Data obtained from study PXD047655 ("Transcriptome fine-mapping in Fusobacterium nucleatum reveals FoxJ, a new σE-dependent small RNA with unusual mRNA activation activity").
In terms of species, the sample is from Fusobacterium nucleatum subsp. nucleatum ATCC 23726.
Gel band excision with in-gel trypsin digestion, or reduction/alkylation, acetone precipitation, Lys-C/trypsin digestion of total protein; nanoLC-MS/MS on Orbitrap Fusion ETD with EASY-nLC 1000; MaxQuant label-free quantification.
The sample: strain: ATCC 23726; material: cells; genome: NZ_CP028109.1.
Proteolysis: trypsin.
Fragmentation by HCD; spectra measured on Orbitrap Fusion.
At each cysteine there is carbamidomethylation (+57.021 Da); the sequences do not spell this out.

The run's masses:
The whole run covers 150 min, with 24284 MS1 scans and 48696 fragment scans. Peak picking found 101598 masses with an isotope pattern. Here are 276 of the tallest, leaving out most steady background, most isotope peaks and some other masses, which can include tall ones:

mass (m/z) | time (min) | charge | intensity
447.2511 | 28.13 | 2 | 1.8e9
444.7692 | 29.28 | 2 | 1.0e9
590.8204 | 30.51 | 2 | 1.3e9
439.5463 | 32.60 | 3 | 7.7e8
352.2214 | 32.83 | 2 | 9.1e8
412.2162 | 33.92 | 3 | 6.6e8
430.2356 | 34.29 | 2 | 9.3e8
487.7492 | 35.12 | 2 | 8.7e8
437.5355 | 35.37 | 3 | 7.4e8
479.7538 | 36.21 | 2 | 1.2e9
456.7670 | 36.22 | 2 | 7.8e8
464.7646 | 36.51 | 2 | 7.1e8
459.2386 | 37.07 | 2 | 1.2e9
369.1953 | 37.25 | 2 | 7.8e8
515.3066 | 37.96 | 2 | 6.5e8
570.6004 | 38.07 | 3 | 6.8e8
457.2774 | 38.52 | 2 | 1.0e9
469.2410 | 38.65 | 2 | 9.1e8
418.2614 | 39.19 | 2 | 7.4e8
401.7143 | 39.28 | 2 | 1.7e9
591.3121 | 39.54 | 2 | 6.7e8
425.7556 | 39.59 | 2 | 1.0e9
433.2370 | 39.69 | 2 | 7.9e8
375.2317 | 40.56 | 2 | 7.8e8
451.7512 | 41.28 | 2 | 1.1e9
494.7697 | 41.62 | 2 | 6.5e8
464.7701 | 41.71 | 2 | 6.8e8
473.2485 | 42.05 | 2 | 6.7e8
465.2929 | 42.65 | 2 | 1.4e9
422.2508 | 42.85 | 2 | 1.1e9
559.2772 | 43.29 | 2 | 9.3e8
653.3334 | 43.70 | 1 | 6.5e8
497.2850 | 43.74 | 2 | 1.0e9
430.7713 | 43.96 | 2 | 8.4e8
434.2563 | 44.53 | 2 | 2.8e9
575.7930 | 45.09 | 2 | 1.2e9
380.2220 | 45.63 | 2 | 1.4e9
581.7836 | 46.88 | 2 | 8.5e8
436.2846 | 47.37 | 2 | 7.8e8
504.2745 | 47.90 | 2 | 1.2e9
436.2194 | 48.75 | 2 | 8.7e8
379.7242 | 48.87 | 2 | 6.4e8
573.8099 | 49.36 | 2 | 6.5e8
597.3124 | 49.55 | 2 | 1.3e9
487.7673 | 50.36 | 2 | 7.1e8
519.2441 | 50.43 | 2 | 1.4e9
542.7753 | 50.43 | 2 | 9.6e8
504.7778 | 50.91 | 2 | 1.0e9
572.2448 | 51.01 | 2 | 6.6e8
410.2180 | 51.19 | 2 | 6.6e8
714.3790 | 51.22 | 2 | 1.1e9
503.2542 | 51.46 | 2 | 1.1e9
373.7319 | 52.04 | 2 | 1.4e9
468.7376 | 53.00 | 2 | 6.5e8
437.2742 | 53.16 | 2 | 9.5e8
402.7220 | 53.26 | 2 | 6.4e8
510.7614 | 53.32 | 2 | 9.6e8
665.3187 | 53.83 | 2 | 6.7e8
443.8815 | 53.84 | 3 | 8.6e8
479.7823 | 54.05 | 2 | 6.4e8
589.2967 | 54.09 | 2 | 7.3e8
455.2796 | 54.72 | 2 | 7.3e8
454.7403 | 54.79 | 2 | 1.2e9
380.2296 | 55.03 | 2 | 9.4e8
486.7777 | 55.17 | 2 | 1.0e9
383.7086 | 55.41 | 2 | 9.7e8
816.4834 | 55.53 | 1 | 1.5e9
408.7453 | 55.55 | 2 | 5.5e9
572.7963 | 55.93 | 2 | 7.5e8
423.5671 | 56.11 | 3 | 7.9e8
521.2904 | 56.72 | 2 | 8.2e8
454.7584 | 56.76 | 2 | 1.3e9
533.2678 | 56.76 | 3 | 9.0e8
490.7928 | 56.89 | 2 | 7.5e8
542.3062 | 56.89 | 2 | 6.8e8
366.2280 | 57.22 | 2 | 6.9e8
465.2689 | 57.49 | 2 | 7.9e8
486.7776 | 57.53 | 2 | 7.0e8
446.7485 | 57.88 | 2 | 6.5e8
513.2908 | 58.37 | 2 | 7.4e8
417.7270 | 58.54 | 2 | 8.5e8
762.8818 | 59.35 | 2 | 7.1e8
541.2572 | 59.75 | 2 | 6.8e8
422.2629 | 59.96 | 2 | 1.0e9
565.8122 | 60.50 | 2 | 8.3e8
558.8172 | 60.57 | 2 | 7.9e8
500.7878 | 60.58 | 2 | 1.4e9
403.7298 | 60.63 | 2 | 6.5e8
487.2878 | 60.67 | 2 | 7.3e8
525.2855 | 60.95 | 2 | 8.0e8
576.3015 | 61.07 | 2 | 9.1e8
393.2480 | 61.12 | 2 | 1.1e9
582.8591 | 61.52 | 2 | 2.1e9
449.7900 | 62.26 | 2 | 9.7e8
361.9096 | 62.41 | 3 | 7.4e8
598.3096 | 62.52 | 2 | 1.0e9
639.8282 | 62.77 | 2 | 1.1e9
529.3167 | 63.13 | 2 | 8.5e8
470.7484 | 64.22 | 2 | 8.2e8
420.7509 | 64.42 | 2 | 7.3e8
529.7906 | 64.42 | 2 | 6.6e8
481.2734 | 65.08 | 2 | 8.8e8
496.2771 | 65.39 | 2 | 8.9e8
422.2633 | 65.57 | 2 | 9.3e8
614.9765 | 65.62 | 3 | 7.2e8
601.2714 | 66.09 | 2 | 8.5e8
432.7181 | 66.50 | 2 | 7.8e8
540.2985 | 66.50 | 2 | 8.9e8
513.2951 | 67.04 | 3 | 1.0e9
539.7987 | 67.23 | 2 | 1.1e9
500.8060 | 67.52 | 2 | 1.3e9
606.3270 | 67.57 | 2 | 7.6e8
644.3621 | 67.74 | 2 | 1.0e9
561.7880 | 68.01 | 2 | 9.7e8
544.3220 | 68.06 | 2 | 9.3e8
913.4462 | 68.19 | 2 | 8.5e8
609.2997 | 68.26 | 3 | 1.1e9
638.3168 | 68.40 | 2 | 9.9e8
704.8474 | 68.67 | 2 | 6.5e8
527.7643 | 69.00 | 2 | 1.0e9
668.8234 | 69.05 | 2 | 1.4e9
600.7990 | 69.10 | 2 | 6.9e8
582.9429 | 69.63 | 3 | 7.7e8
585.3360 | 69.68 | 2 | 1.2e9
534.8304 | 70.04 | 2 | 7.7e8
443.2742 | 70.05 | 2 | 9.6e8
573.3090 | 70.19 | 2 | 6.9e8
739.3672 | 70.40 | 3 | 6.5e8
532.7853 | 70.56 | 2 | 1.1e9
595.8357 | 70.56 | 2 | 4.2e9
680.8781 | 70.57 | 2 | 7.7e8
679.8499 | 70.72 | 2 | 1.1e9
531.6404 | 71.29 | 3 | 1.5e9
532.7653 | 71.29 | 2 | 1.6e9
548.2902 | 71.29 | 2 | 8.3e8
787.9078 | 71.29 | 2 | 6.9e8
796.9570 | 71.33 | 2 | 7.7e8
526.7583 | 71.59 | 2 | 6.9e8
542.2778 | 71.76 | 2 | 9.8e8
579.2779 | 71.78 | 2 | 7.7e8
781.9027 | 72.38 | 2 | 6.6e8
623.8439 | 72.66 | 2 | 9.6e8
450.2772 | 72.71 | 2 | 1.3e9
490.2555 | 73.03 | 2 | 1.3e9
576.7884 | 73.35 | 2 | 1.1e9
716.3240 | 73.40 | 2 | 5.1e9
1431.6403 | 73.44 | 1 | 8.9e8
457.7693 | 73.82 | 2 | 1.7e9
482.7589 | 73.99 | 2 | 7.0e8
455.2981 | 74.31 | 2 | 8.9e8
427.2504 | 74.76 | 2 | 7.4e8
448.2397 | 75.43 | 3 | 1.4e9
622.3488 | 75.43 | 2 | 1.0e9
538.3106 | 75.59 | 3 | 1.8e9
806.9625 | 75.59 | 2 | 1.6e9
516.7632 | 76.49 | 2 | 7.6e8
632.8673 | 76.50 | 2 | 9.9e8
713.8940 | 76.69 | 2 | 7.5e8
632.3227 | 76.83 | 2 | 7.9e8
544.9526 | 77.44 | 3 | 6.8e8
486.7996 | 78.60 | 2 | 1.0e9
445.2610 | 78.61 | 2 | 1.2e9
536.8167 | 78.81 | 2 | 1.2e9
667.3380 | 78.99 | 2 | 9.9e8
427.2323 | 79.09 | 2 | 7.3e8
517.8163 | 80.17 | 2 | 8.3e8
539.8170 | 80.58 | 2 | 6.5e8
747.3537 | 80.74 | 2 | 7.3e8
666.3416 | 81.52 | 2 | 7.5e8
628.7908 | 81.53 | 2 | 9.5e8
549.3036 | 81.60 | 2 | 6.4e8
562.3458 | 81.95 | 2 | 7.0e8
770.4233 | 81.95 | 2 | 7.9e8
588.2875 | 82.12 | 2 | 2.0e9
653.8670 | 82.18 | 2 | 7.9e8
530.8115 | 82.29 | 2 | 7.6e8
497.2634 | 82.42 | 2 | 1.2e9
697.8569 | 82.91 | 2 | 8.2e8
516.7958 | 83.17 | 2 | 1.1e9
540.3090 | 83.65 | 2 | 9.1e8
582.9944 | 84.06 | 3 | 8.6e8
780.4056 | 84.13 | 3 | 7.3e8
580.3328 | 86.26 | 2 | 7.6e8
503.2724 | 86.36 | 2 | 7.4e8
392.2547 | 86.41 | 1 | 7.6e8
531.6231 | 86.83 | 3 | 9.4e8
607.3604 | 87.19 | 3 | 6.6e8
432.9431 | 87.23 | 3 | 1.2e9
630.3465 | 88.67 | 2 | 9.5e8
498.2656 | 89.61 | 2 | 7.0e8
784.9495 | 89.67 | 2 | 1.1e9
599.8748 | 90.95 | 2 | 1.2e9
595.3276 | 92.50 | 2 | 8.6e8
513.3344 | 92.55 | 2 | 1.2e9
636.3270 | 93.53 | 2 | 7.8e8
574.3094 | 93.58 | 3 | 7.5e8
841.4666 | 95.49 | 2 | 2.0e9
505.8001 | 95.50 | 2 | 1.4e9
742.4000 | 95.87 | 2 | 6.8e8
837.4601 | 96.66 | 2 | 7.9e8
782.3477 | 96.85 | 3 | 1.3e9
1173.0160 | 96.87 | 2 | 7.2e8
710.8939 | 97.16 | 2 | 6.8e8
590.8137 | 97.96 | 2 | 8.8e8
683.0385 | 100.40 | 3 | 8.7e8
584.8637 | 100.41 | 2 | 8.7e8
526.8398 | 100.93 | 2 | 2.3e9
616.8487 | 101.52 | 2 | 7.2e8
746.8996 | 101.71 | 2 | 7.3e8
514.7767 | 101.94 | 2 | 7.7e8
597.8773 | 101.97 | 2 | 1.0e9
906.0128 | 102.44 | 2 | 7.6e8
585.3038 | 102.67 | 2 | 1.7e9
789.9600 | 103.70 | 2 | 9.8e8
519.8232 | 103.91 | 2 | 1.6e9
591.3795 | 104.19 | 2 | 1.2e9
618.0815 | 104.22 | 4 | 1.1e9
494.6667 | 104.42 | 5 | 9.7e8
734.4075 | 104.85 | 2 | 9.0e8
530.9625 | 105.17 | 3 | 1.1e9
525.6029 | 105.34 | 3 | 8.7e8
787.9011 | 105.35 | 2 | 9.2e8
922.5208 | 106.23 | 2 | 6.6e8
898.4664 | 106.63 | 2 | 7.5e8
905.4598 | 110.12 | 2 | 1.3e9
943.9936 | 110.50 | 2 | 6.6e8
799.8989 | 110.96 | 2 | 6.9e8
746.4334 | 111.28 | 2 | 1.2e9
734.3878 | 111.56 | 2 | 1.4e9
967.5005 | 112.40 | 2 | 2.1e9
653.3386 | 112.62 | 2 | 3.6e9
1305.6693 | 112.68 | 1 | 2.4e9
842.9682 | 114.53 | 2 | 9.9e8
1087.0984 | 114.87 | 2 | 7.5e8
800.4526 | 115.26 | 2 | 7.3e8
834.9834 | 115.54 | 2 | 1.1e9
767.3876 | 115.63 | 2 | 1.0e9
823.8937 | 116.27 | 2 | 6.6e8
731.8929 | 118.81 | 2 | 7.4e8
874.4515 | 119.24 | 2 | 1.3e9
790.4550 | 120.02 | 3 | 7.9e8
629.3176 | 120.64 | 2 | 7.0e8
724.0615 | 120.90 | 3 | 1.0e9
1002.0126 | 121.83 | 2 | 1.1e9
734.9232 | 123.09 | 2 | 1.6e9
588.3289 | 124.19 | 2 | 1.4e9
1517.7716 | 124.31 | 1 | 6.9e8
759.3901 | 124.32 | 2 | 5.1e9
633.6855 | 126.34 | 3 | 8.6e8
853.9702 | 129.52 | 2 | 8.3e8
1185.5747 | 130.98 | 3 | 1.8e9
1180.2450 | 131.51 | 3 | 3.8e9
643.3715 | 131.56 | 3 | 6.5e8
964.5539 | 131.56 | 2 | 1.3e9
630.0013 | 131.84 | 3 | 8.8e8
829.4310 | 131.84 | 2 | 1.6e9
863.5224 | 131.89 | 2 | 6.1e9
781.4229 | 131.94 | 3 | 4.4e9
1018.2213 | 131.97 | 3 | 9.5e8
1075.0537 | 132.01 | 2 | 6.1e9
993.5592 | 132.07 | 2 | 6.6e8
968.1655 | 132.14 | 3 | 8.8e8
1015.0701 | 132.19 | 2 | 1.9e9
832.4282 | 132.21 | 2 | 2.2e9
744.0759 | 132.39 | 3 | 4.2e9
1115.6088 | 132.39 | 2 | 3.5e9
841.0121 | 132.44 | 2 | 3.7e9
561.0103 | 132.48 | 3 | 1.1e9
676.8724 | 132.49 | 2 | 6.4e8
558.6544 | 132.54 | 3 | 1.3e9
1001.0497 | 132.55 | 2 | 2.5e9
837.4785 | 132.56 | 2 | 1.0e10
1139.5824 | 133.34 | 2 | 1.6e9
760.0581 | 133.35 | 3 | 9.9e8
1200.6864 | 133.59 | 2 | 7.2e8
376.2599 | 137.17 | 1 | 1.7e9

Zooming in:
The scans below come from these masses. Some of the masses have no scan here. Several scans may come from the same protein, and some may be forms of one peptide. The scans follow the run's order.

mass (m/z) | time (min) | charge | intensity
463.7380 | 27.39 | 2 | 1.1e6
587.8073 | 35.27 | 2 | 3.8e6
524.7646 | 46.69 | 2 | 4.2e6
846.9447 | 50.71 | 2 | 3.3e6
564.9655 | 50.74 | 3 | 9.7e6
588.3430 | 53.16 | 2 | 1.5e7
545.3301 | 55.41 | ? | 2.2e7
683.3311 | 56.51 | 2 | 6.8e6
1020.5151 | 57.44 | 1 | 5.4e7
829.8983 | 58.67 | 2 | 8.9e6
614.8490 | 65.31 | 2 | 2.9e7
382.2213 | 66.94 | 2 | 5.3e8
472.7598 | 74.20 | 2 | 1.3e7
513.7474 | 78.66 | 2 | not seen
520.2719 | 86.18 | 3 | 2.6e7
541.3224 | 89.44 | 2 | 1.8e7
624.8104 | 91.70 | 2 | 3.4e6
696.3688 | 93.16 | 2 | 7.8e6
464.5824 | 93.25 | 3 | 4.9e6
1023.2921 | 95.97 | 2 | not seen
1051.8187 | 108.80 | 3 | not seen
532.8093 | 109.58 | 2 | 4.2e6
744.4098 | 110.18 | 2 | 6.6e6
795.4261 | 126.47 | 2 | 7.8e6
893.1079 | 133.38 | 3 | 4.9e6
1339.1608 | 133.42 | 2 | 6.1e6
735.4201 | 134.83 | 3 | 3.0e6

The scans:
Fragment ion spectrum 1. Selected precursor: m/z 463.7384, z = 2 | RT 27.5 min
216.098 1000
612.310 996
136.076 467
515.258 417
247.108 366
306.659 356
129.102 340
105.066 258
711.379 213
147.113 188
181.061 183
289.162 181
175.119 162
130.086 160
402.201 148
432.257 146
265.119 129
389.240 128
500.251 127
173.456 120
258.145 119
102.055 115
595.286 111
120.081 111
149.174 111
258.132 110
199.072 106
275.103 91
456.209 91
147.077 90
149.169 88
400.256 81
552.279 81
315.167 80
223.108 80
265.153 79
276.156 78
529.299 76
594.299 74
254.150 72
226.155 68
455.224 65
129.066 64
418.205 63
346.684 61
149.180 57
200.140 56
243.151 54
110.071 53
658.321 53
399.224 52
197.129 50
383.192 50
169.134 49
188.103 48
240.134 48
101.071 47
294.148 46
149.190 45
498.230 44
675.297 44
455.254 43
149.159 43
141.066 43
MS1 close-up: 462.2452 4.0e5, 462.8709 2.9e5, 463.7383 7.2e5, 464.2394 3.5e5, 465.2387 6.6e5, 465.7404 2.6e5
Assigned peaks: y1 at 175.119, y3 at 289.162, y4 at 418.205, y5 at 515.258, y5^2 at 258.132, y6 at 612.310, y6^2 at 306.659, y7 at 711.379, b2 at 216.098, b3 at 315.167, y5-17 at 498.230, y6-18 at 594.299, y6-17 at 595.286, b2-17 at 199.072, a2 at 188.103, precursor-17^2 at 455.224, int(VP-28) at 169.134, int(VP) at 197.129, immonium Q at 101.071, immonium E at 102.055
Matches:
1. SQVPPEGGR (prob. 0.99)
Protein: ATP-dependent Clp protease ATP-binding subunit ClpX (clpX, Q8RHJ9)

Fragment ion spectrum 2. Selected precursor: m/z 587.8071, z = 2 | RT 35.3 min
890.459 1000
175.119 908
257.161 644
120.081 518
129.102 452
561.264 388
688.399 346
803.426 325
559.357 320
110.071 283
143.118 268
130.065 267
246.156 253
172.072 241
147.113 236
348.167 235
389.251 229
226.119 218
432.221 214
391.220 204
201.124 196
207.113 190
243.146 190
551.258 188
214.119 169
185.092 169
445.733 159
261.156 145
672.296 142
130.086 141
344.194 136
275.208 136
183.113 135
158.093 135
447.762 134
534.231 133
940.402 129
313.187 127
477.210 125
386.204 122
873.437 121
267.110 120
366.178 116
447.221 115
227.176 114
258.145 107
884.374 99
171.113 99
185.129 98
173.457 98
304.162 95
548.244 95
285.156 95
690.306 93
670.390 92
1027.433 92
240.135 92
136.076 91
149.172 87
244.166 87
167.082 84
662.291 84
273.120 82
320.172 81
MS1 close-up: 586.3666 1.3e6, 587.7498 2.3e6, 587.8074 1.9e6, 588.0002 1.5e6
Assigned peaks: y1 at 147.113, y2 at 275.208, y3 at 389.251, y5 at 559.357, y6 at 688.399, y7 at 803.426, y8 at 890.459, y8^2 at 445.733, b3 at 172.072, b4 at 285.156, y1-18 at 129.102, y1-17 at 130.086, y6-18 at 670.390, y8-17 at 873.437, a4 at 257.161, int(GLS-18) at 240.135, int(GLS) at 258.145
Matches:
1. GGGLSDEGLNKK (prob. 0.99)
Protein: Nicotinate-nucleotide--dimethylbenzimidazole phosphoribosyltransferase (cobT, Q8RF14)
Probable co-eluting peptide: FSSYNEGENK (2+, m/z 587.75): y2 at 261.156, y4 at 447.221, y6 at 690.306, y8 at 940.402, y9 at 1027.433

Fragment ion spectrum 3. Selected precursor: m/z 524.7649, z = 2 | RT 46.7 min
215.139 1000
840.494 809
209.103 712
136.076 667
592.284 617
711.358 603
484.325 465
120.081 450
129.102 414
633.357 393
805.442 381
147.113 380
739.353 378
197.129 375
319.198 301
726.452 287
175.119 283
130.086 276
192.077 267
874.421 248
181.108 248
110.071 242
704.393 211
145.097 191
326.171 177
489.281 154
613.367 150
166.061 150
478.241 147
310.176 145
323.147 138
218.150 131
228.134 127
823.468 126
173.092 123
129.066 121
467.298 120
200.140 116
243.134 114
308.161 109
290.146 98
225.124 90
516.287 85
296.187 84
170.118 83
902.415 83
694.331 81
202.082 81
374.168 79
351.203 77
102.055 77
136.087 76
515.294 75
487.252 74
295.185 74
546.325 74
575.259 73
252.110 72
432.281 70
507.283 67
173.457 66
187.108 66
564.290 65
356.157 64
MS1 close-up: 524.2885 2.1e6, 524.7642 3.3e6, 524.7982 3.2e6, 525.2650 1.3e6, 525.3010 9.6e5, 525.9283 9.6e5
Assigned peaks: y1 at 147.113, y2 at 310.176, b4 at 478.241, b5 at 592.284, b6 at 739.353, b7 at 902.415, y1-18 at 129.102, y1-17 at 130.086, b5-17 at 575.259, a5 at 564.290, a6 at 711.358, a7 at 874.421, immonium F at 120.081, immonium Y at 136.076
Matches:
1. RGTYNFYK (prob. 0.95)
Protein: a variant or close relative of Nicotinate-nucleotide--dimethylbenzimidazole phosphoribosyltransferase (cobT, Q8RF14)
Probable co-eluting peptide: AHNLEPIVR (2+, m/z 524.80): y1 at 175.119, b2 at 209.103, b3 at 323.147, y4 at 484.325, y5 at 613.367, y6 at 726.452, y7 at 840.494

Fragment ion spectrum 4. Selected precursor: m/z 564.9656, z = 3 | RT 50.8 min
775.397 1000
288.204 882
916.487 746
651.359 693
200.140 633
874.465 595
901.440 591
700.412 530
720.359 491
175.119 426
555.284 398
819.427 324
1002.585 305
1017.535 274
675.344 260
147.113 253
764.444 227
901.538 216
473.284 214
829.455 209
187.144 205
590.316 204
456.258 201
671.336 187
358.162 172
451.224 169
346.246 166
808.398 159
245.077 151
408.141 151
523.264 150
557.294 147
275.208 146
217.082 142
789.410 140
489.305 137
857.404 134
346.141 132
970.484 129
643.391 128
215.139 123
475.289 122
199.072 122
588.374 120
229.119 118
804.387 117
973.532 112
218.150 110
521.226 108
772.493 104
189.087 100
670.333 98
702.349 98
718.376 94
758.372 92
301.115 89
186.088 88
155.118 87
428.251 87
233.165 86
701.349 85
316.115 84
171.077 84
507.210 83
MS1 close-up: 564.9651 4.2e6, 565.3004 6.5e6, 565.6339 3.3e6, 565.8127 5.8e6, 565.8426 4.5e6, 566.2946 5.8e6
Assigned peaks: y1 at 147.113, y2 at 275.208, y3 at 346.246, y4 at 475.289, y5 at 590.316, y6 at 718.376, y7 at 775.397, y8 at 874.465, y9 at 973.532, b2 at 200.140, b4 at 428.251, b5 at 557.294, b6 at 720.359, b7 at 819.427, y6-17 at 701.349, y7-17 at 758.372, b6-18 at 702.349, int(GQD) at 301.115, int(DEA) at 316.115, int(LDE) at 358.162, int(DEY) at 408.141, int(DEYV) at 507.210, int(LDEY) at 521.226
Matches:
1. AKLDEYVVGQDEAKK (prob. 0.99)
Protein: ATP-dependent Clp protease ATP-binding subunit ClpX (clpX, Q8RHJ9)

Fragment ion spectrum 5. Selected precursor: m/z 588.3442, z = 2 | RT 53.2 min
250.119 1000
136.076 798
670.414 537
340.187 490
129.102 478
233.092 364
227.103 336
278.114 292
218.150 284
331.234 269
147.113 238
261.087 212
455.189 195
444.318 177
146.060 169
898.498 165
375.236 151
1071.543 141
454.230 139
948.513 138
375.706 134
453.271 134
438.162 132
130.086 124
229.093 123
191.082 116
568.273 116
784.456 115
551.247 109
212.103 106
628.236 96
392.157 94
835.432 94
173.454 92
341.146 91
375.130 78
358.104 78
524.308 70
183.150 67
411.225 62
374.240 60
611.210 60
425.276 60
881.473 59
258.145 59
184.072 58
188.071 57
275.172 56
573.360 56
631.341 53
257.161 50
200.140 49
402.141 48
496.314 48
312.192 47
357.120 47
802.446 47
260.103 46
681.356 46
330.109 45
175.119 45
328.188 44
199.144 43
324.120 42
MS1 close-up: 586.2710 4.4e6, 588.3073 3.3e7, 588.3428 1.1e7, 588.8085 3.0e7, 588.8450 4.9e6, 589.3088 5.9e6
Assigned peaks: y1 at 147.113, y2 at 275.172, y3 at 374.240, y6 at 631.341, y8 at 835.432, y9 at 948.513, b8 at 802.446, y1-18 at 129.102, y1-17 at 130.086, y2-18 at 257.161, y2-17 at 258.145
Matches:
1. KVIGFGAEVQK (prob. 0.90)
Protein: ATP-dependent Clp protease ATP-binding subunit ClpX (clpX, Q8RHJ9)
Probable co-eluting peptide: NYNNPEIIAK (2+, m/z 588.31): y2 at 218.150, b2 at 278.114, y3 at 331.234, b3 at 392.157, y4 at 444.318, y5 at 573.360, y6 at 670.414, y7 at 784.456, y8 at 898.498

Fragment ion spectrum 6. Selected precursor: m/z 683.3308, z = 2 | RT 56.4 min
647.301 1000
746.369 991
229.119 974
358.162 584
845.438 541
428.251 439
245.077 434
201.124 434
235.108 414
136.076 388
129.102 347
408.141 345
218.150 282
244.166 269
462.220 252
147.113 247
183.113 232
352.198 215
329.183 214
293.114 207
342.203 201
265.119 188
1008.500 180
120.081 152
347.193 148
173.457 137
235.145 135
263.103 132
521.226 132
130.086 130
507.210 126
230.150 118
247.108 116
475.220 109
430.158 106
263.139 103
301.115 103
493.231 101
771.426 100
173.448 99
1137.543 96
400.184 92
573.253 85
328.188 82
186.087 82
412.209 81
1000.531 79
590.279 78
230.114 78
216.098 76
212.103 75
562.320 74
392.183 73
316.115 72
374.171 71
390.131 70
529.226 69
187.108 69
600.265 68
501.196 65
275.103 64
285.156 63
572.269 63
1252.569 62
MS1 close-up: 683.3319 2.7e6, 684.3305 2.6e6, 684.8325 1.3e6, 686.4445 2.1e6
Assigned peaks: y1 at 147.113, y2 at 218.150, y3 at 347.193, y4 at 462.220, y5 at 590.279, y6 at 647.301, y7 at 746.369, y8 at 845.438, y9 at 1008.500, y10 at 1137.543, y11 at 1252.569, b2 at 229.119, b3 at 358.162, b4 at 521.226, y1-18 at 129.102, y1-17 at 130.086, y3-18 at 329.183, y5-18 at 572.269, y5-17 at 573.253, a2 at 201.124, a4 at 493.231, int(GQ) at 186.087, int(YV-28) at 235.145, int(DE) at 245.077, int(YV) at 263.139, int(EY-28) at 265.119, int(EY-18) at 275.103, int(VGQ) at 285.156, int(EY) at 293.114, int(GQD) at 301.115, int(DEA) at 316.115, int(EYV-18) at 374.171, int(DEY-18) at 390.131, int(EYV) at 392.183, int(VGQD) at 400.184, int(DEY) at 408.141, int(GQDE) at 430.158, int(DEYV) at 507.210, immonium Y at 136.076
Matches:
1. LDEYVVGQDEAK (prob. 0.99)
Protein: ATP-dependent Clp protease ATP-binding subunit ClpX (clpX, Q8RHJ9)

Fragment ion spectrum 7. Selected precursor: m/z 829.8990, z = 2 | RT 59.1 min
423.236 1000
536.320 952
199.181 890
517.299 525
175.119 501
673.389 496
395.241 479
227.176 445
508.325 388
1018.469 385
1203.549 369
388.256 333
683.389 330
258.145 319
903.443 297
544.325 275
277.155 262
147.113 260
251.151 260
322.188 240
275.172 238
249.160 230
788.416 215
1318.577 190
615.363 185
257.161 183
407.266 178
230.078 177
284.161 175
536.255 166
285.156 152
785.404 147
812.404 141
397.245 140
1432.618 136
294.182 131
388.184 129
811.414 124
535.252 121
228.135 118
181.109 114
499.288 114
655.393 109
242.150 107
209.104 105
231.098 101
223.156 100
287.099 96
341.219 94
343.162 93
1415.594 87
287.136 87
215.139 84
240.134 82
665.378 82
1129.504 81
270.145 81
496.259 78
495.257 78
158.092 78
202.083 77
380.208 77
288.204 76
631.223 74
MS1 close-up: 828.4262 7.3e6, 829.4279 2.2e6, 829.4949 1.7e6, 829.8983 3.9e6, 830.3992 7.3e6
Assigned peaks: y1 at 147.113, y2 at 275.172, y3 at 388.256, y4 at 517.299, y6 at 673.389, y7 at 788.416, y8 at 903.443, y9 at 1018.469, y11 at 1203.549, y12 at 1318.577, y13 at 1432.618, b2 at 227.176, b3 at 341.219, y2-18 at 257.161, y2-17 at 258.145, y4-18 at 499.288, y10-17 at 1129.504, y13-17 at 1415.594, b5-18 at 495.257, a2 at 199.181, int(NN[+0.9840]G) at 287.099, int(LNN[+0.9840]) at 343.162
Matches:
1. ILNN[+0.9840]GQDDDGVELQK (prob. 0.99)
Protein: ATP-dependent Clp protease ATP-binding subunit ClpX (clpX, Q8RHJ9)

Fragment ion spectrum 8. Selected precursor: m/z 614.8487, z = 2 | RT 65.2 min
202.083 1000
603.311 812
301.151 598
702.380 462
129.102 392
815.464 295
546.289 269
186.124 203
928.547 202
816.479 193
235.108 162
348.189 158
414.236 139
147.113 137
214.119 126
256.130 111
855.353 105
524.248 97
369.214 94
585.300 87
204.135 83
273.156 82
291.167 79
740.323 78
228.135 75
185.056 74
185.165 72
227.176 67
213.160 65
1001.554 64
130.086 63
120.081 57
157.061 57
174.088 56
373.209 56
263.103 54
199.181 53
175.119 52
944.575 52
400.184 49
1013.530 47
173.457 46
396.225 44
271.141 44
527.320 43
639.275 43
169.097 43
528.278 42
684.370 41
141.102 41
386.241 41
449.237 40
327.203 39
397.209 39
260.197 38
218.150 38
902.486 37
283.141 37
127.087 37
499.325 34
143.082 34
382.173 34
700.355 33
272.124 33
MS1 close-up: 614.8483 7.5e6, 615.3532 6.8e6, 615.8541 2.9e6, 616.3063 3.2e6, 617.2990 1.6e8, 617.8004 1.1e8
Assigned peaks: y1 at 147.113, y2 at 204.135, y3 at 291.167, y4 at 348.189, y5 at 449.237, y6 at 546.289, y7 at 603.311, y8 at 702.380, y9 at 815.464, y10 at 928.547, b2 at 202.083, b3 at 301.151, b4 at 414.236, b5 at 527.320, y1-18 at 129.102, y1-17 at 130.086, y2-18 at 186.124, y6-18 at 528.278, y7-18 at 585.300, y8-18 at 684.370, b2-17 at 185.056, b3-18 at 283.141, b4-18 at 396.225, b4-17 at 397.209, a2 at 174.088, a3 at 273.156, a4 at 386.241, a5 at 499.325, int(VL-28) at 185.165, int(LL-28) at 199.181, int(VL) at 213.160, int(NV) at 214.119, int(LL) at 227.176, int(GPT) at 256.130, int(NVL) at 327.203, int(PTGSG) at 400.184
Matches:
1. SNVLLVGPTGSGK (prob. 0.99)
Protein: ATP-dependent Clp protease ATP-binding subunit ClpX (clpX, Q8RHJ9)

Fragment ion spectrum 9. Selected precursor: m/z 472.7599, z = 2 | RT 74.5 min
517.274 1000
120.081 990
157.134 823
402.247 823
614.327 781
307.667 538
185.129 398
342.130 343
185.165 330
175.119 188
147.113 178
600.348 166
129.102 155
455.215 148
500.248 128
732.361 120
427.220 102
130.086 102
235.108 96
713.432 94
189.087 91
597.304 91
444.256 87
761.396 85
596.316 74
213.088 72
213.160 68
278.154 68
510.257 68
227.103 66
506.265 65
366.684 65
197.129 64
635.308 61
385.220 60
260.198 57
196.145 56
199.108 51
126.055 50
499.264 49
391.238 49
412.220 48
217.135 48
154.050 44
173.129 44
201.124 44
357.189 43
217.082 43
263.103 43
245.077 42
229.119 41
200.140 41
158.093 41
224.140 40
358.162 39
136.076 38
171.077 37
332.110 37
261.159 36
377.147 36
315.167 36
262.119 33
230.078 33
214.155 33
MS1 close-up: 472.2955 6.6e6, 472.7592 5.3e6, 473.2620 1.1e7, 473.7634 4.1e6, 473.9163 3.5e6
Assigned peaks: y1 at 147.113, y2 at 278.154, y3 at 391.238, y4 at 506.265, y5 at 635.308, y6 at 732.361, y6^2 at 366.684, b2 at 213.160, y1-18 at 129.102, y1-17 at 130.086, a2 at 185.165
Matches:
1. VLPEDLMK (prob. 0.90)
Protein: ATP-dependent Clp protease ATP-binding subunit ClpX (clpX, Q8RHJ9)

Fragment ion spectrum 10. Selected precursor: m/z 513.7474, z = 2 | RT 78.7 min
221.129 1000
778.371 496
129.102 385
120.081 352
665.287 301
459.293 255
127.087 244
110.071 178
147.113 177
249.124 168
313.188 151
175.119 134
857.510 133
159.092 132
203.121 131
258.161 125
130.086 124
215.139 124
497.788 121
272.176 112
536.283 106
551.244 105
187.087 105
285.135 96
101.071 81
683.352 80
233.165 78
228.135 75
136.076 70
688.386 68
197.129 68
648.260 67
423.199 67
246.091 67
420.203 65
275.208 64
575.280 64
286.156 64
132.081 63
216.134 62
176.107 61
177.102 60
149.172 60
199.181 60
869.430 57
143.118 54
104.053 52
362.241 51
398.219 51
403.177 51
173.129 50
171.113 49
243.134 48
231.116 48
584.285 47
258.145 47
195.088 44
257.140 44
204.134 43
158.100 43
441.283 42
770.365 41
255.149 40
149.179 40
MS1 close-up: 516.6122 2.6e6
Assigned peaks: y1 at 175.119, y3 at 420.203, y4 at 551.244, y5 at 665.287, y6 at 778.371, b2 at 249.124, y3-17 at 403.177, y5-17 at 648.260, b2-18 at 231.116, a2 at 221.129, immonium M at 104.053, immonium F at 120.081
Matches:
1. TFLNMNMR (prob. 0.99)
Protein: Nicotinate-nucleotide--dimethylbenzimidazole phosphoribosyltransferase (cobT, Q8RF14)

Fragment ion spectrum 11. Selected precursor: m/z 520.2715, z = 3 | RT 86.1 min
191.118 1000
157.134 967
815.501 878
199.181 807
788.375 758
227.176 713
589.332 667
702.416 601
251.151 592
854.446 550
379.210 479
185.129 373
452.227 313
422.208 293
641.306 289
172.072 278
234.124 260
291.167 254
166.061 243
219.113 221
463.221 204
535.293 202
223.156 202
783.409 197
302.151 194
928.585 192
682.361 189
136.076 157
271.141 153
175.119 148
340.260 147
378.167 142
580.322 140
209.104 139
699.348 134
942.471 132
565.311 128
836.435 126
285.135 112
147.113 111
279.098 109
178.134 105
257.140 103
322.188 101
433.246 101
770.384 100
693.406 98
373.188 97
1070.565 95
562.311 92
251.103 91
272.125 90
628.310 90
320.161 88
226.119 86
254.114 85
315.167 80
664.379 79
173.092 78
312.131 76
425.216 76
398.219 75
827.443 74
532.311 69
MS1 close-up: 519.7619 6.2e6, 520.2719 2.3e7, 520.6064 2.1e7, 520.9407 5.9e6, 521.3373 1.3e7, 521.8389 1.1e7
Assigned peaks: no ion series assigned
Matches: no reliable match
Part of the spectrum fits: AIATFLMGSK (2+, m/z 519.79): y1 at 147.113, b2 at 185.129, y3 at 291.167, y4 at 422.208, y5 at 535.293, y6 at 682.361, y7 at 783.409, y8 at 854.446

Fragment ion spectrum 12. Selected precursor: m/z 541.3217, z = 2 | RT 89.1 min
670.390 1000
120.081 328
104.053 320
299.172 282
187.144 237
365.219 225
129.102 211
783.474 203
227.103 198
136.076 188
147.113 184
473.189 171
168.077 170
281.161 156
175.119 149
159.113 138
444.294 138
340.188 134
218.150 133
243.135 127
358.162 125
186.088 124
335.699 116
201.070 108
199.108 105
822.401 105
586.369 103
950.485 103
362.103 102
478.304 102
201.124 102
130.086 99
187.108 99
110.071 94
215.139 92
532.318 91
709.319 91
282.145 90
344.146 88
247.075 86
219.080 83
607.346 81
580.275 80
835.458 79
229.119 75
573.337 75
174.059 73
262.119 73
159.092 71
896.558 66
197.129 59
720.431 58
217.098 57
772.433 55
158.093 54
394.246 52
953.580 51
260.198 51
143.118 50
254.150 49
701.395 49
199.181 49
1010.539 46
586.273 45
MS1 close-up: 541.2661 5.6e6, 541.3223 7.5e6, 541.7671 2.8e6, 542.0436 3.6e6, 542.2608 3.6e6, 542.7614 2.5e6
Assigned peaks: y1 at 175.119, y4 at 444.294, y5 at 573.337, y6 at 670.390, y6^2 at 335.699, y7 at 783.474, y8 at 896.558, y9 at 953.580, b2 at 186.088, b3 at 299.172, b2-18 at 168.077, b3-18 at 281.161, b3-17 at 282.145, b4-18 at 394.246, a2 at 158.093, precursor-18^2 at 532.318, int(IPE) at 340.188
Matches:
1. QGIIPELVGR (prob. 0.99)
Protein: ATP-dependent Clp protease ATP-binding subunit ClpX (clpX, Q8RHJ9)
Probable co-eluting peptide: MDDLEIFAK (2+, m/z 541.27): y1 at 147.113, y2 at 218.150, b2 at 247.075, b3 at 362.103, y3 at 365.219, y4 at 478.304, y5 at 607.346, y6 at 720.431, y7 at 835.458, y8 at 950.485

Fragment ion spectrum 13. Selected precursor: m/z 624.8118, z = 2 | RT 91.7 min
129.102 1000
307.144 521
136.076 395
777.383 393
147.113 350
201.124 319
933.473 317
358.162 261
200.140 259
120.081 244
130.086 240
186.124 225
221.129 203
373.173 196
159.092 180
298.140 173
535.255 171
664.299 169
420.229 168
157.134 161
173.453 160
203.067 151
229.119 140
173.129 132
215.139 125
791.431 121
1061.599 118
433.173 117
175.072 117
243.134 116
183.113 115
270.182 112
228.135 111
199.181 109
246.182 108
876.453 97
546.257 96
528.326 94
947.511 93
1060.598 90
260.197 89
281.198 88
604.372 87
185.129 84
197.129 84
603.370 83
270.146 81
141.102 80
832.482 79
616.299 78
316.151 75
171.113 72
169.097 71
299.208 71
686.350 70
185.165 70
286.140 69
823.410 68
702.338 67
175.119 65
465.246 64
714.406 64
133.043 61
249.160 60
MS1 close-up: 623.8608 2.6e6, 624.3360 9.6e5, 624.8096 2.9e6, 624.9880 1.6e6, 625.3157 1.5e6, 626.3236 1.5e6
Assigned peaks: y1 at 147.113, y2 at 307.144, y3 at 420.229, y4 at 535.255, y5 at 664.299, y6 at 777.383, y7 at 876.453, y8 at 933.473, b2 at 203.067, b3 at 316.151, b4 at 373.173, y1-18 at 129.102, y1-17 at 130.086, b3-18 at 298.140, a2 at 175.072, precursor-17^2 at 616.299, int(LGV) at 270.182, int(LED) at 358.162, immonium C(cam) at 133.043
Matches:
1. DSLGVLEDICK (prob. 0.99)
Protein: Nicotinate-nucleotide--dimethylbenzimidazole phosphoribosyltransferase (cobT, Q8RF14)

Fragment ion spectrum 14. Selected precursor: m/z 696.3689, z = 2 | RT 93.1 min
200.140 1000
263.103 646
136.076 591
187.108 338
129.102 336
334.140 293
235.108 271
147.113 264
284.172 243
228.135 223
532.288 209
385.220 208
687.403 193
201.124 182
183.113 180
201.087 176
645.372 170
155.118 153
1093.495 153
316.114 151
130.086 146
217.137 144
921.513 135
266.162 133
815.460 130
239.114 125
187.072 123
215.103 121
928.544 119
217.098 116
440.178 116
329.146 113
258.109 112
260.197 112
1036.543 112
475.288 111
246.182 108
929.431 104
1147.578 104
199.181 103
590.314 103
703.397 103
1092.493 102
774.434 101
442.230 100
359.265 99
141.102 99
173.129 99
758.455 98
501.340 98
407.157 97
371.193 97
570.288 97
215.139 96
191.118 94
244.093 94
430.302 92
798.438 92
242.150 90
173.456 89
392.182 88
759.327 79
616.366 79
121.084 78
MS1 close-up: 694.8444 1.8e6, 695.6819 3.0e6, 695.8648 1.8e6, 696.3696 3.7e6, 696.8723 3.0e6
Assigned peaks: y1 at 147.113, y2 at 284.172, y3 at 385.220, y4 at 532.288, y5 at 645.372, y6 at 758.455, y7 at 921.513, y8 at 1036.543, b2 at 228.135, y1-18 at 129.102, y1-17 at 130.086, y2-18 at 266.162, y9-17 at 1147.578, a2 at 200.140, int(DYL) at 392.182, int(QDY) at 407.157, immonium Y at 136.076
Matches:
1. NIQDYLLFTHK (prob. 0.99)
Protein: Nicotinate-nucleotide--dimethylbenzimidazole phosphoribosyltransferase (cobT, Q8RF14)
Probable co-eluting peptide: FDAELQADAALVK (2+, m/z 695.86): y2 at 246.182, b2 at 263.103, b3 at 334.140, y3 at 359.265, y4 at 430.302, y5 at 501.340, y6 at 616.366, y7 at 687.403, y8 at 815.460, y9 at 928.544

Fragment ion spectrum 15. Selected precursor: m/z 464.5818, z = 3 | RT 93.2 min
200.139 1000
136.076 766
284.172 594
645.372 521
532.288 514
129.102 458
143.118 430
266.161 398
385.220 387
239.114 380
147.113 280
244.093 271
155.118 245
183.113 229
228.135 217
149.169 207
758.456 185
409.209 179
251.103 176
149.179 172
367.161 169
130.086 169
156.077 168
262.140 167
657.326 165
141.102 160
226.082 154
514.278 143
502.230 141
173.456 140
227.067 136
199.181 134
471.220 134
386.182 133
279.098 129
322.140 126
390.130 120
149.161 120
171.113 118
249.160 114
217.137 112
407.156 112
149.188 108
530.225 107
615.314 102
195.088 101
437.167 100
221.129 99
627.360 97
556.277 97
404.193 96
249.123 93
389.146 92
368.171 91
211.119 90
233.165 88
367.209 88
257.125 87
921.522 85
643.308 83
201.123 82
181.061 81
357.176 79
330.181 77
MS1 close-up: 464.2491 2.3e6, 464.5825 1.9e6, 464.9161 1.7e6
The same neutral mass as scan 14, in a different charge state and at about the same time. Recurring here: scan 14's b2, y1, y2, y3, y4, y5, y6 and y7.
Assigned peaks: y1 at 147.113, y2 at 284.172, y3 at 385.220, y4 at 532.288, y5 at 645.372, y6 at 758.456, y7 at 921.522, b2 at 228.135, b4 at 471.220, y1-18 at 129.102, y1-17 at 130.086, y2-18 at 266.161, y3-18 at 367.209, y4-18 at 514.278, y5-18 at 627.360, a2 at 200.139, int(TH-28) at 211.119, int(FT-28) at 221.129, int(TH) at 239.114, int(QD) at 244.093, int(FT) at 249.123, int(DY-28) at 251.103, int(DY) at 279.098, int(IQD) at 357.176, int(FTH-18) at 368.171, int(FTH) at 386.182, int(QDY) at 407.156, immonium Y at 136.076
Matches:
1. NIQDYLLFTHK (prob. 0.99)
Protein: Nicotinate-nucleotide--dimethylbenzimidazole phosphoribosyltransferase (cobT, Q8RF14)

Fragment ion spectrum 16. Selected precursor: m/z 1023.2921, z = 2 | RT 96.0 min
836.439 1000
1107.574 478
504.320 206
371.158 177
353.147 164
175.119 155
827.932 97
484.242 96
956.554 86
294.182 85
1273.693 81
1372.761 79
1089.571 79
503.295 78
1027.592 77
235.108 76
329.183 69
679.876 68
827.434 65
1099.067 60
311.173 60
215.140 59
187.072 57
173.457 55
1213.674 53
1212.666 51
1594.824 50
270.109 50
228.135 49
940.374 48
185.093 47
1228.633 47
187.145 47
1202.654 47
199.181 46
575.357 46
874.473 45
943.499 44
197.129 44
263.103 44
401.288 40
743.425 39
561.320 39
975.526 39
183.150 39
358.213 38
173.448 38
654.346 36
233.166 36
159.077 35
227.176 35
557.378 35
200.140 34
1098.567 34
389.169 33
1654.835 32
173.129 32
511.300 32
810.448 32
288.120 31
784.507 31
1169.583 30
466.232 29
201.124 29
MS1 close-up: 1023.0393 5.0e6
Assigned peaks: no ion series assigned
Matches: none found

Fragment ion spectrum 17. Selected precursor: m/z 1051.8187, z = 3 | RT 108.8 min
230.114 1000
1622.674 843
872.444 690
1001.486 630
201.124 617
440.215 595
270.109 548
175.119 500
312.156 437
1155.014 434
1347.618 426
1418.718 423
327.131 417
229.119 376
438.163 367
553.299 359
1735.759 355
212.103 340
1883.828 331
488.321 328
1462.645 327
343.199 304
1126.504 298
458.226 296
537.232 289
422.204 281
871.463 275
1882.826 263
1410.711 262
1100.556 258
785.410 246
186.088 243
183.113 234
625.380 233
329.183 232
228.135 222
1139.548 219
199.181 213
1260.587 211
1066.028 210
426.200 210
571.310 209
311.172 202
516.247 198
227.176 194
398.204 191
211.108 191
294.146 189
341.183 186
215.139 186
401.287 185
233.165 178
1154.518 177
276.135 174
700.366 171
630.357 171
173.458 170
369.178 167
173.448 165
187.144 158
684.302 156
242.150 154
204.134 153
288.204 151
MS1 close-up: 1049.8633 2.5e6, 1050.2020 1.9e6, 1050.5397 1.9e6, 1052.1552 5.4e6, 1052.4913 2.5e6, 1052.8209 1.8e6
Assigned peaks: y1 at 175.119, y2 at 288.204, y3 at 401.287, y4 at 488.321, y5 at 625.380, y6 at 785.410, y7 at 872.444, y8 at 1001.486, y9 at 1100.556, y10 at 1260.587, y11 at 1347.618, y12 at 1462.645, y13 at 1622.674, y14 at 1735.759, y15 at 1882.826, y20^2 at 1154.518, b2 at 229.119, b4 at 458.226, b5 at 571.310, b2-18 at 211.108, b3-18 at 312.156, b4-18 at 440.215, b5-18 at 553.299, b6-18 at 700.366, a2 at 201.124, int(QG) at 186.088, int(LL-28) at 199.181, int(GPG) at 212.103, int(LL) at 227.176, int(TQ) at 230.114, int(QL) at 242.150, int(PGD) at 270.109, int(FQ) at 276.135, int(VTQ-18) at 311.172, int(GPGD) at 327.131, int(VTQ) at 329.183, int(TQL) at 343.199, int(PGDV) at 369.178, int(PGDVF) at 516.247, y20^2 isotope at 1155.014, y15 isotope at 1883.828
Matches:
1. EVTQLFQGPGDVFICDSCVESCHSLLR (prob. 0.99)
Protein: ATP-dependent Clp protease ATP-binding subunit ClpX (clpX, Q8RHJ9)

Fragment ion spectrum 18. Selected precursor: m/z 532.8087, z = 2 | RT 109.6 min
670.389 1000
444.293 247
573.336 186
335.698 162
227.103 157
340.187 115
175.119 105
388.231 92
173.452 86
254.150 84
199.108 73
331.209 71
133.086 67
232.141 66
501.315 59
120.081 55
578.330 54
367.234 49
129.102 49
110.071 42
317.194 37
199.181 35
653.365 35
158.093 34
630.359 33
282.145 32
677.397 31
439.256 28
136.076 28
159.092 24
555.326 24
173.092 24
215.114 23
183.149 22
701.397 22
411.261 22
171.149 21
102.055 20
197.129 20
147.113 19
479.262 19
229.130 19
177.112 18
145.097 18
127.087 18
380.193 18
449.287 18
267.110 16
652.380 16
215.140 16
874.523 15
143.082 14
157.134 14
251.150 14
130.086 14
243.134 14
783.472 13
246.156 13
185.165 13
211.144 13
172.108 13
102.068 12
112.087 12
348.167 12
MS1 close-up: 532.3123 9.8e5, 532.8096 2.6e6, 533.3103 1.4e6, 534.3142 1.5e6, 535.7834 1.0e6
Relative to scan 12, the neutral mass is about 17.03 Da lighter. Shared peaks include scan 12's y1, y4, y5, y6, y6^2 and y7. Shifted by that mass: that scan's b3 to 282.145.
Assigned peaks: y1 at 175.119, y2 at 232.141, y3 at 331.209, y4 at 444.293, y5 at 573.336, y6 at 670.389, y6^2 at 335.698, y7 at 783.472, b3 at 282.145, y1-17 at 158.093, y2-17 at 215.114, y5-18 at 555.326, y6-18 at 652.380, y6-17 at 653.365, a3 at 254.150, int(IP-28) at 183.149, int(PE-28) at 199.108, int(IP) at 211.144, int(EL-28) at 215.140, int(PE) at 227.103, int(EL) at 243.134, int(IPE) at 340.187, int(PELV) at 439.256, immonium E at 102.055, immonium R-17 at 112.087
Matches:
1. [-17.0265]-QGIIPELVGR (prob. 0.99)
Protein: ATP-dependent Clp protease ATP-binding subunit ClpX (clpX, Q8RHJ9)
Probable co-eluting peptide: VVLHEVLTAELAAAR (3+, m/z 531.31): y2 at 246.156, y3 at 317.194, y4 at 388.231, b4 at 449.287, y5 at 501.315, b5 at 578.330, y6 at 630.359, b6 at 677.397, y7 at 701.397

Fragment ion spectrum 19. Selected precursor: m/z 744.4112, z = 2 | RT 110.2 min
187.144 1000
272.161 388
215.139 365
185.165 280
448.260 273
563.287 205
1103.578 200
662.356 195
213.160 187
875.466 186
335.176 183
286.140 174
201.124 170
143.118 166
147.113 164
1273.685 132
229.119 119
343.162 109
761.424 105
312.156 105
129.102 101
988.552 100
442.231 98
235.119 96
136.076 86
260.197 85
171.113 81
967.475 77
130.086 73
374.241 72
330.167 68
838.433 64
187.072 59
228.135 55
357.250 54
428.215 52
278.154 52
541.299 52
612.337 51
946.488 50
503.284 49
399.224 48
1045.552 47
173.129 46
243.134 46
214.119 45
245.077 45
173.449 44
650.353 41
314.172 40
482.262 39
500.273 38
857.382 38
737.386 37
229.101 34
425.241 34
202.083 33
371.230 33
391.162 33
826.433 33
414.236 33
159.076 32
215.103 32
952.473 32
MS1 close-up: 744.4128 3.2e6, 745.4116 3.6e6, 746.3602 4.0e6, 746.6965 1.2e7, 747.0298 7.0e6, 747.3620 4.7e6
Assigned peaks: y1 at 147.113, y2 at 278.154, y3 at 335.176, y4 at 448.260, y5 at 563.287, y6 at 662.356, y7 at 761.424, y8 at 875.466, y9 at 988.552, y10 at 1103.578, y12 at 1273.685, b2 at 215.139, b3 at 272.161, b5 at 500.273, y1-18 at 129.102, y1-17 at 130.086, b5-18 at 482.262, a2 at 187.144, int(LG-28) at 143.118, int(LG) at 171.113, int(ID-28) at 201.124, int(NV) at 214.119, int(VD) at 215.103, int(LN) at 228.135, int(ID) at 229.119, int(GID) at 286.140, int(VVD) at 314.172, int(DLN) at 343.162, int(LGID) at 399.224, int(NVVD) at 428.215, int(DLNV) at 442.231
Matches:
1. TLGIDLNVVDIGMK (prob. 0.99)
Protein: Nicotinate-nucleotide--dimethylbenzimidazole phosphoribosyltransferase (cobT, Q8RF14)

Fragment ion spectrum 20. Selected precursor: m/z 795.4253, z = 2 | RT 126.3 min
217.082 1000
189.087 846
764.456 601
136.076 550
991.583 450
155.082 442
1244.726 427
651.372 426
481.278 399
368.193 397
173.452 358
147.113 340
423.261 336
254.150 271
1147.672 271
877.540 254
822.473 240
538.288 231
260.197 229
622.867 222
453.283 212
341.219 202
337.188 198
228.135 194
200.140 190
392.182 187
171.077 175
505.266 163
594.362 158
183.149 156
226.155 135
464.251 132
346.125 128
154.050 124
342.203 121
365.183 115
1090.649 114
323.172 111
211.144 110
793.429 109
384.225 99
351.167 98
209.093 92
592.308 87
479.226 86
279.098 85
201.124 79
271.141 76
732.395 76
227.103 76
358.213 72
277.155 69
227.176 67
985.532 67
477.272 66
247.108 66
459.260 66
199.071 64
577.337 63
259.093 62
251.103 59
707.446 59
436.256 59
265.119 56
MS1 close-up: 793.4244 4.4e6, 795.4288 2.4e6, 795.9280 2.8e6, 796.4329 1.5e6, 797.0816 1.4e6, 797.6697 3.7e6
Assigned peaks: y1 at 147.113, y2 at 260.197, y3 at 423.261, y4 at 538.288, y5 at 651.372, y6 at 764.456, y7 at 877.540, y8 at 991.583, y9 at 1090.649, y10 at 1147.672, y11 at 1244.726, y11^2 at 622.867, b2 at 217.082, b3 at 346.125, b2-18 at 199.071, a2 at 189.087, int(PG) at 155.082, int(NI-28) at 200.140, int(EP-18) at 209.093, int(EP) at 227.103, int(II) at 227.176, int(NI) at 228.135, int(DY-28) at 251.103, int(PGV) at 254.150, int(EE) at 259.093, int(GVN) at 271.141, int(YL) at 277.155, int(DY) at 279.098, int(NII) at 341.219, int(ILD) at 342.203, int(PGVN) at 368.193, int(GVNI) at 384.225, int(LDY) at 392.182, int(PGVNI) at 481.278, int(ILDY) at 505.266, int(PGVNII) at 594.362, immonium Y at 136.076
Matches:
1. SEEPGVNIILDYLK (prob. 0.99)
Protein: Nicotinate-nucleotide--dimethylbenzimidazole phosphoribosyltransferase (cobT, Q8RF14)

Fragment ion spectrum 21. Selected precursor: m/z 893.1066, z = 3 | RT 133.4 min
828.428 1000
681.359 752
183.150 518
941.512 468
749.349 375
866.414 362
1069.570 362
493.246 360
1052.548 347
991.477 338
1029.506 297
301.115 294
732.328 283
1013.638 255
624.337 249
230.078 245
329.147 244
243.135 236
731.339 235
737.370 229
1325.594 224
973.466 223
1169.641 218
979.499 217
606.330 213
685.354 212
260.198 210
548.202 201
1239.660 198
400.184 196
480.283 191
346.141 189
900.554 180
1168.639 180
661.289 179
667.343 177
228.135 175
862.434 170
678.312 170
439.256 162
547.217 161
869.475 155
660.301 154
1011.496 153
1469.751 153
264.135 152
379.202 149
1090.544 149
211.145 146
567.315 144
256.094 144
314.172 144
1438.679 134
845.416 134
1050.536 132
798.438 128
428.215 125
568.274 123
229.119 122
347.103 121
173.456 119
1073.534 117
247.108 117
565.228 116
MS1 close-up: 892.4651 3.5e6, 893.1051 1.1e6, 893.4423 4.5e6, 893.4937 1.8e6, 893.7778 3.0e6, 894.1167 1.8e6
Assigned peaks: y3 at 379.202, y4 at 493.246, y5 at 606.330, y6 at 737.370, y7 at 866.414, y8 at 979.499, y9 at 1050.536, y11 at 1325.594, y12 at 1438.679, b8 at 685.354, b9 at 798.438, b10 at 869.475, b11 at 1029.506, y19-17^2 at 1073.534, b7-18 at 568.274, b8-18 at 667.343, b11-18 at 1011.496, int(GAV) at 228.135, int(AIE) at 314.172, int(DCA) at 347.103, int(PIID) at 439.256
Matches:
1. LGEGTGAVLACPIIDCAIEMINTMK (prob. 0.98)
Protein: Nicotinate-nucleotide--dimethylbenzimidazole phosphoribosyltransferase (cobT, Q8RF14)

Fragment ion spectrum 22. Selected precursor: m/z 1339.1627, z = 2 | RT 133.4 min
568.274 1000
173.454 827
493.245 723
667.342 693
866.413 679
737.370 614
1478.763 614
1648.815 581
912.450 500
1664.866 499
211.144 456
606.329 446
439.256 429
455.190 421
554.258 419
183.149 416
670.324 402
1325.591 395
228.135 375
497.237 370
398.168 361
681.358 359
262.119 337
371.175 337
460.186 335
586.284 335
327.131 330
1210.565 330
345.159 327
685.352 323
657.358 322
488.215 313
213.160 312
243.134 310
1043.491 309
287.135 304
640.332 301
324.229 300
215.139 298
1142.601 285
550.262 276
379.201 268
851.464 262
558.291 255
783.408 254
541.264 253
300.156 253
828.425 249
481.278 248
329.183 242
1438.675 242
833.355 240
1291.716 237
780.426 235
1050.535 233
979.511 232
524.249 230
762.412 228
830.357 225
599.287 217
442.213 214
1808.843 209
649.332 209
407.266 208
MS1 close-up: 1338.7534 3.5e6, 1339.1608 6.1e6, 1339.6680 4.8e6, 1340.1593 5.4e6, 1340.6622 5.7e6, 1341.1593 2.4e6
The same neutral mass as scan 21, at another charge and at about the same time. Recurring here: that scan's y3, y4, y5, y6, y7, y9, y11 and y12.
Assigned peaks: y3 at 379.201, y4 at 493.245, y5 at 606.329, y6 at 737.370, y7 at 866.413, y9 at 1050.535, y10 at 1210.565, y11 at 1325.591, y12 at 1438.675, y14 at 1648.815, y15 at 1808.843, b3 at 300.156, b7 at 586.284, b8 at 685.352, b6-18 at 497.237, b7-18 at 568.274, b8-18 at 667.342, b9-18 at 780.426, b10-18 at 851.464, a7 at 558.291, a8 at 657.358, int(GAV) at 228.135, int(GTGA) at 287.135, int(PII) at 324.229, int(INT) at 329.183, int(LAC) at 345.159, int(CPI) at 371.175, int(PIID) at 439.256, int(LACP) at 442.213, int(IDCA) at 460.186, int(EMIN) at 488.215, int(PIIDC) at 599.287, int(PIIDCA) at 670.324
Matches:
1. LGEGTGAVLACPIIDCAIEMINTMK (prob. 0.99)
Protein: Nicotinate-nucleotide--dimethylbenzimidazole phosphoribosyltransferase (cobT, Q8RF14)

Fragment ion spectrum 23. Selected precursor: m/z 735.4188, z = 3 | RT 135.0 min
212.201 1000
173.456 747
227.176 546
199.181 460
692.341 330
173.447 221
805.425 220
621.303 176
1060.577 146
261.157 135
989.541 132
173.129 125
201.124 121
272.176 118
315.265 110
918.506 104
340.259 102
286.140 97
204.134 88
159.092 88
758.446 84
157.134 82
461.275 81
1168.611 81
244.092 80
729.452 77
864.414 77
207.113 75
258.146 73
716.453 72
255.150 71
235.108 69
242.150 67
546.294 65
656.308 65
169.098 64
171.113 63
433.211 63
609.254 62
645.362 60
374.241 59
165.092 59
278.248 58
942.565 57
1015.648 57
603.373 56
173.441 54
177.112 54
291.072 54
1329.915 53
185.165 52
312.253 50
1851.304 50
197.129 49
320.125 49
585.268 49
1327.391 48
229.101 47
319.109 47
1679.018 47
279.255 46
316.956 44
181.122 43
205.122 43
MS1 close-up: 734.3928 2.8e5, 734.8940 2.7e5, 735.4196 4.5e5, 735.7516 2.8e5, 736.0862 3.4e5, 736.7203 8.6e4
Assigned peaks: y2 at 261.157, y3 at 374.241, y4 at 461.275, y5 at 621.303, y6 at 692.341, y7 at 805.425, y8 at 918.506, y9 at 989.541, y10 at 1060.577, b2 at 227.176, b3 at 340.259, b7 at 758.446, a2 at 199.181, int(VAA) at 242.150, int(SVA) at 258.146, int(ACS) at 319.109, int(DGF) at 320.125, int(DGFI) at 433.211
Matches:
1. LILVDGFISSVAALLACSLNK (prob. 0.99)
Protein: Nicotinate-nucleotide--dimethylbenzimidazole phosphoribosyltransferase (cobT, Q8RF14)

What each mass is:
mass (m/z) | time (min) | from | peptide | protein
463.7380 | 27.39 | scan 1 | SQVPPEGGR | clpX
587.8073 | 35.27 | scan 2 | GGGLSDEGLNKK | cobT
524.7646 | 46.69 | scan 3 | RGTYNFYK | a variant or close relative of cobT
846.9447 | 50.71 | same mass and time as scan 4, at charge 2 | AKLDEYVVGQDEAKK | clpX
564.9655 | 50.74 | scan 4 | AKLDEYVVGQDEAKK | clpX
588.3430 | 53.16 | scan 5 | KVIGFGAEVQK | clpX
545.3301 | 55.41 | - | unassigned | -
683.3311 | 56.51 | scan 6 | LDEYVVGQDEAK | clpX
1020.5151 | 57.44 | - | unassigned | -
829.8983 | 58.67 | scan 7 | ILNN[+0.9840]GQDDDGVELQK | clpX
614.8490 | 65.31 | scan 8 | SNVLLVGPTGSGK | clpX
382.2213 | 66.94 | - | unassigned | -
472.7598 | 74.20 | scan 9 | VLPEDLMK | clpX
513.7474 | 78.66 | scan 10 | TFLNMNMR | cobT
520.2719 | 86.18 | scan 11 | unassigned | -
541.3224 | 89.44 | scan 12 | QGIIPELVGR | clpX
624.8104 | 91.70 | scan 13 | DSLGVLEDICK | cobT
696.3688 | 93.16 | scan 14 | NIQDYLLFTHK | cobT
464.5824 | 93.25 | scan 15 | NIQDYLLFTHK | cobT
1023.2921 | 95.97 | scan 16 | unassigned | -
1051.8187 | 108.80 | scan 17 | EVTQLFQGPGDVFICDSCVESCHSLLR | clpX
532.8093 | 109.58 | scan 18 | [-17.0265]-QGIIPELVGR | clpX
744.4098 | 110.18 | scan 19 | TLGIDLNVVDIGMK | cobT
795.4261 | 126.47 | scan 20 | SEEPGVNIILDYLK | cobT
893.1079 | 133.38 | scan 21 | LGEGTGAVLACPIIDCAIEMINTMK | cobT
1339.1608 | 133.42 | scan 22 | LGEGTGAVLACPIIDCAIEMINTMK | cobT
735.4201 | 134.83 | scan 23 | LILVDGFISSVAALLACSLNK | cobT

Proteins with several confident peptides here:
- Scans 1, 4, 5, 6, 7, 8, 9, 12, 17 and 18: 9 peptides of ATP-dependent Clp protease ATP-binding subunit ClpX (clpX, Q8RHJ9). These scans cover residues 17-43, 81-95, 108-135, 230-238, 275-285 and 299-316 of its 423 residues.
- Scans 2, 3, 10, 13, 14, 15, 19, 20, 21, 22 and 23: 9 peptides of Nicotinate-nucleotide--dimethylbenzimidazole phosphoribosyltransferase (cobT, Q8RF14) or of its close relatives.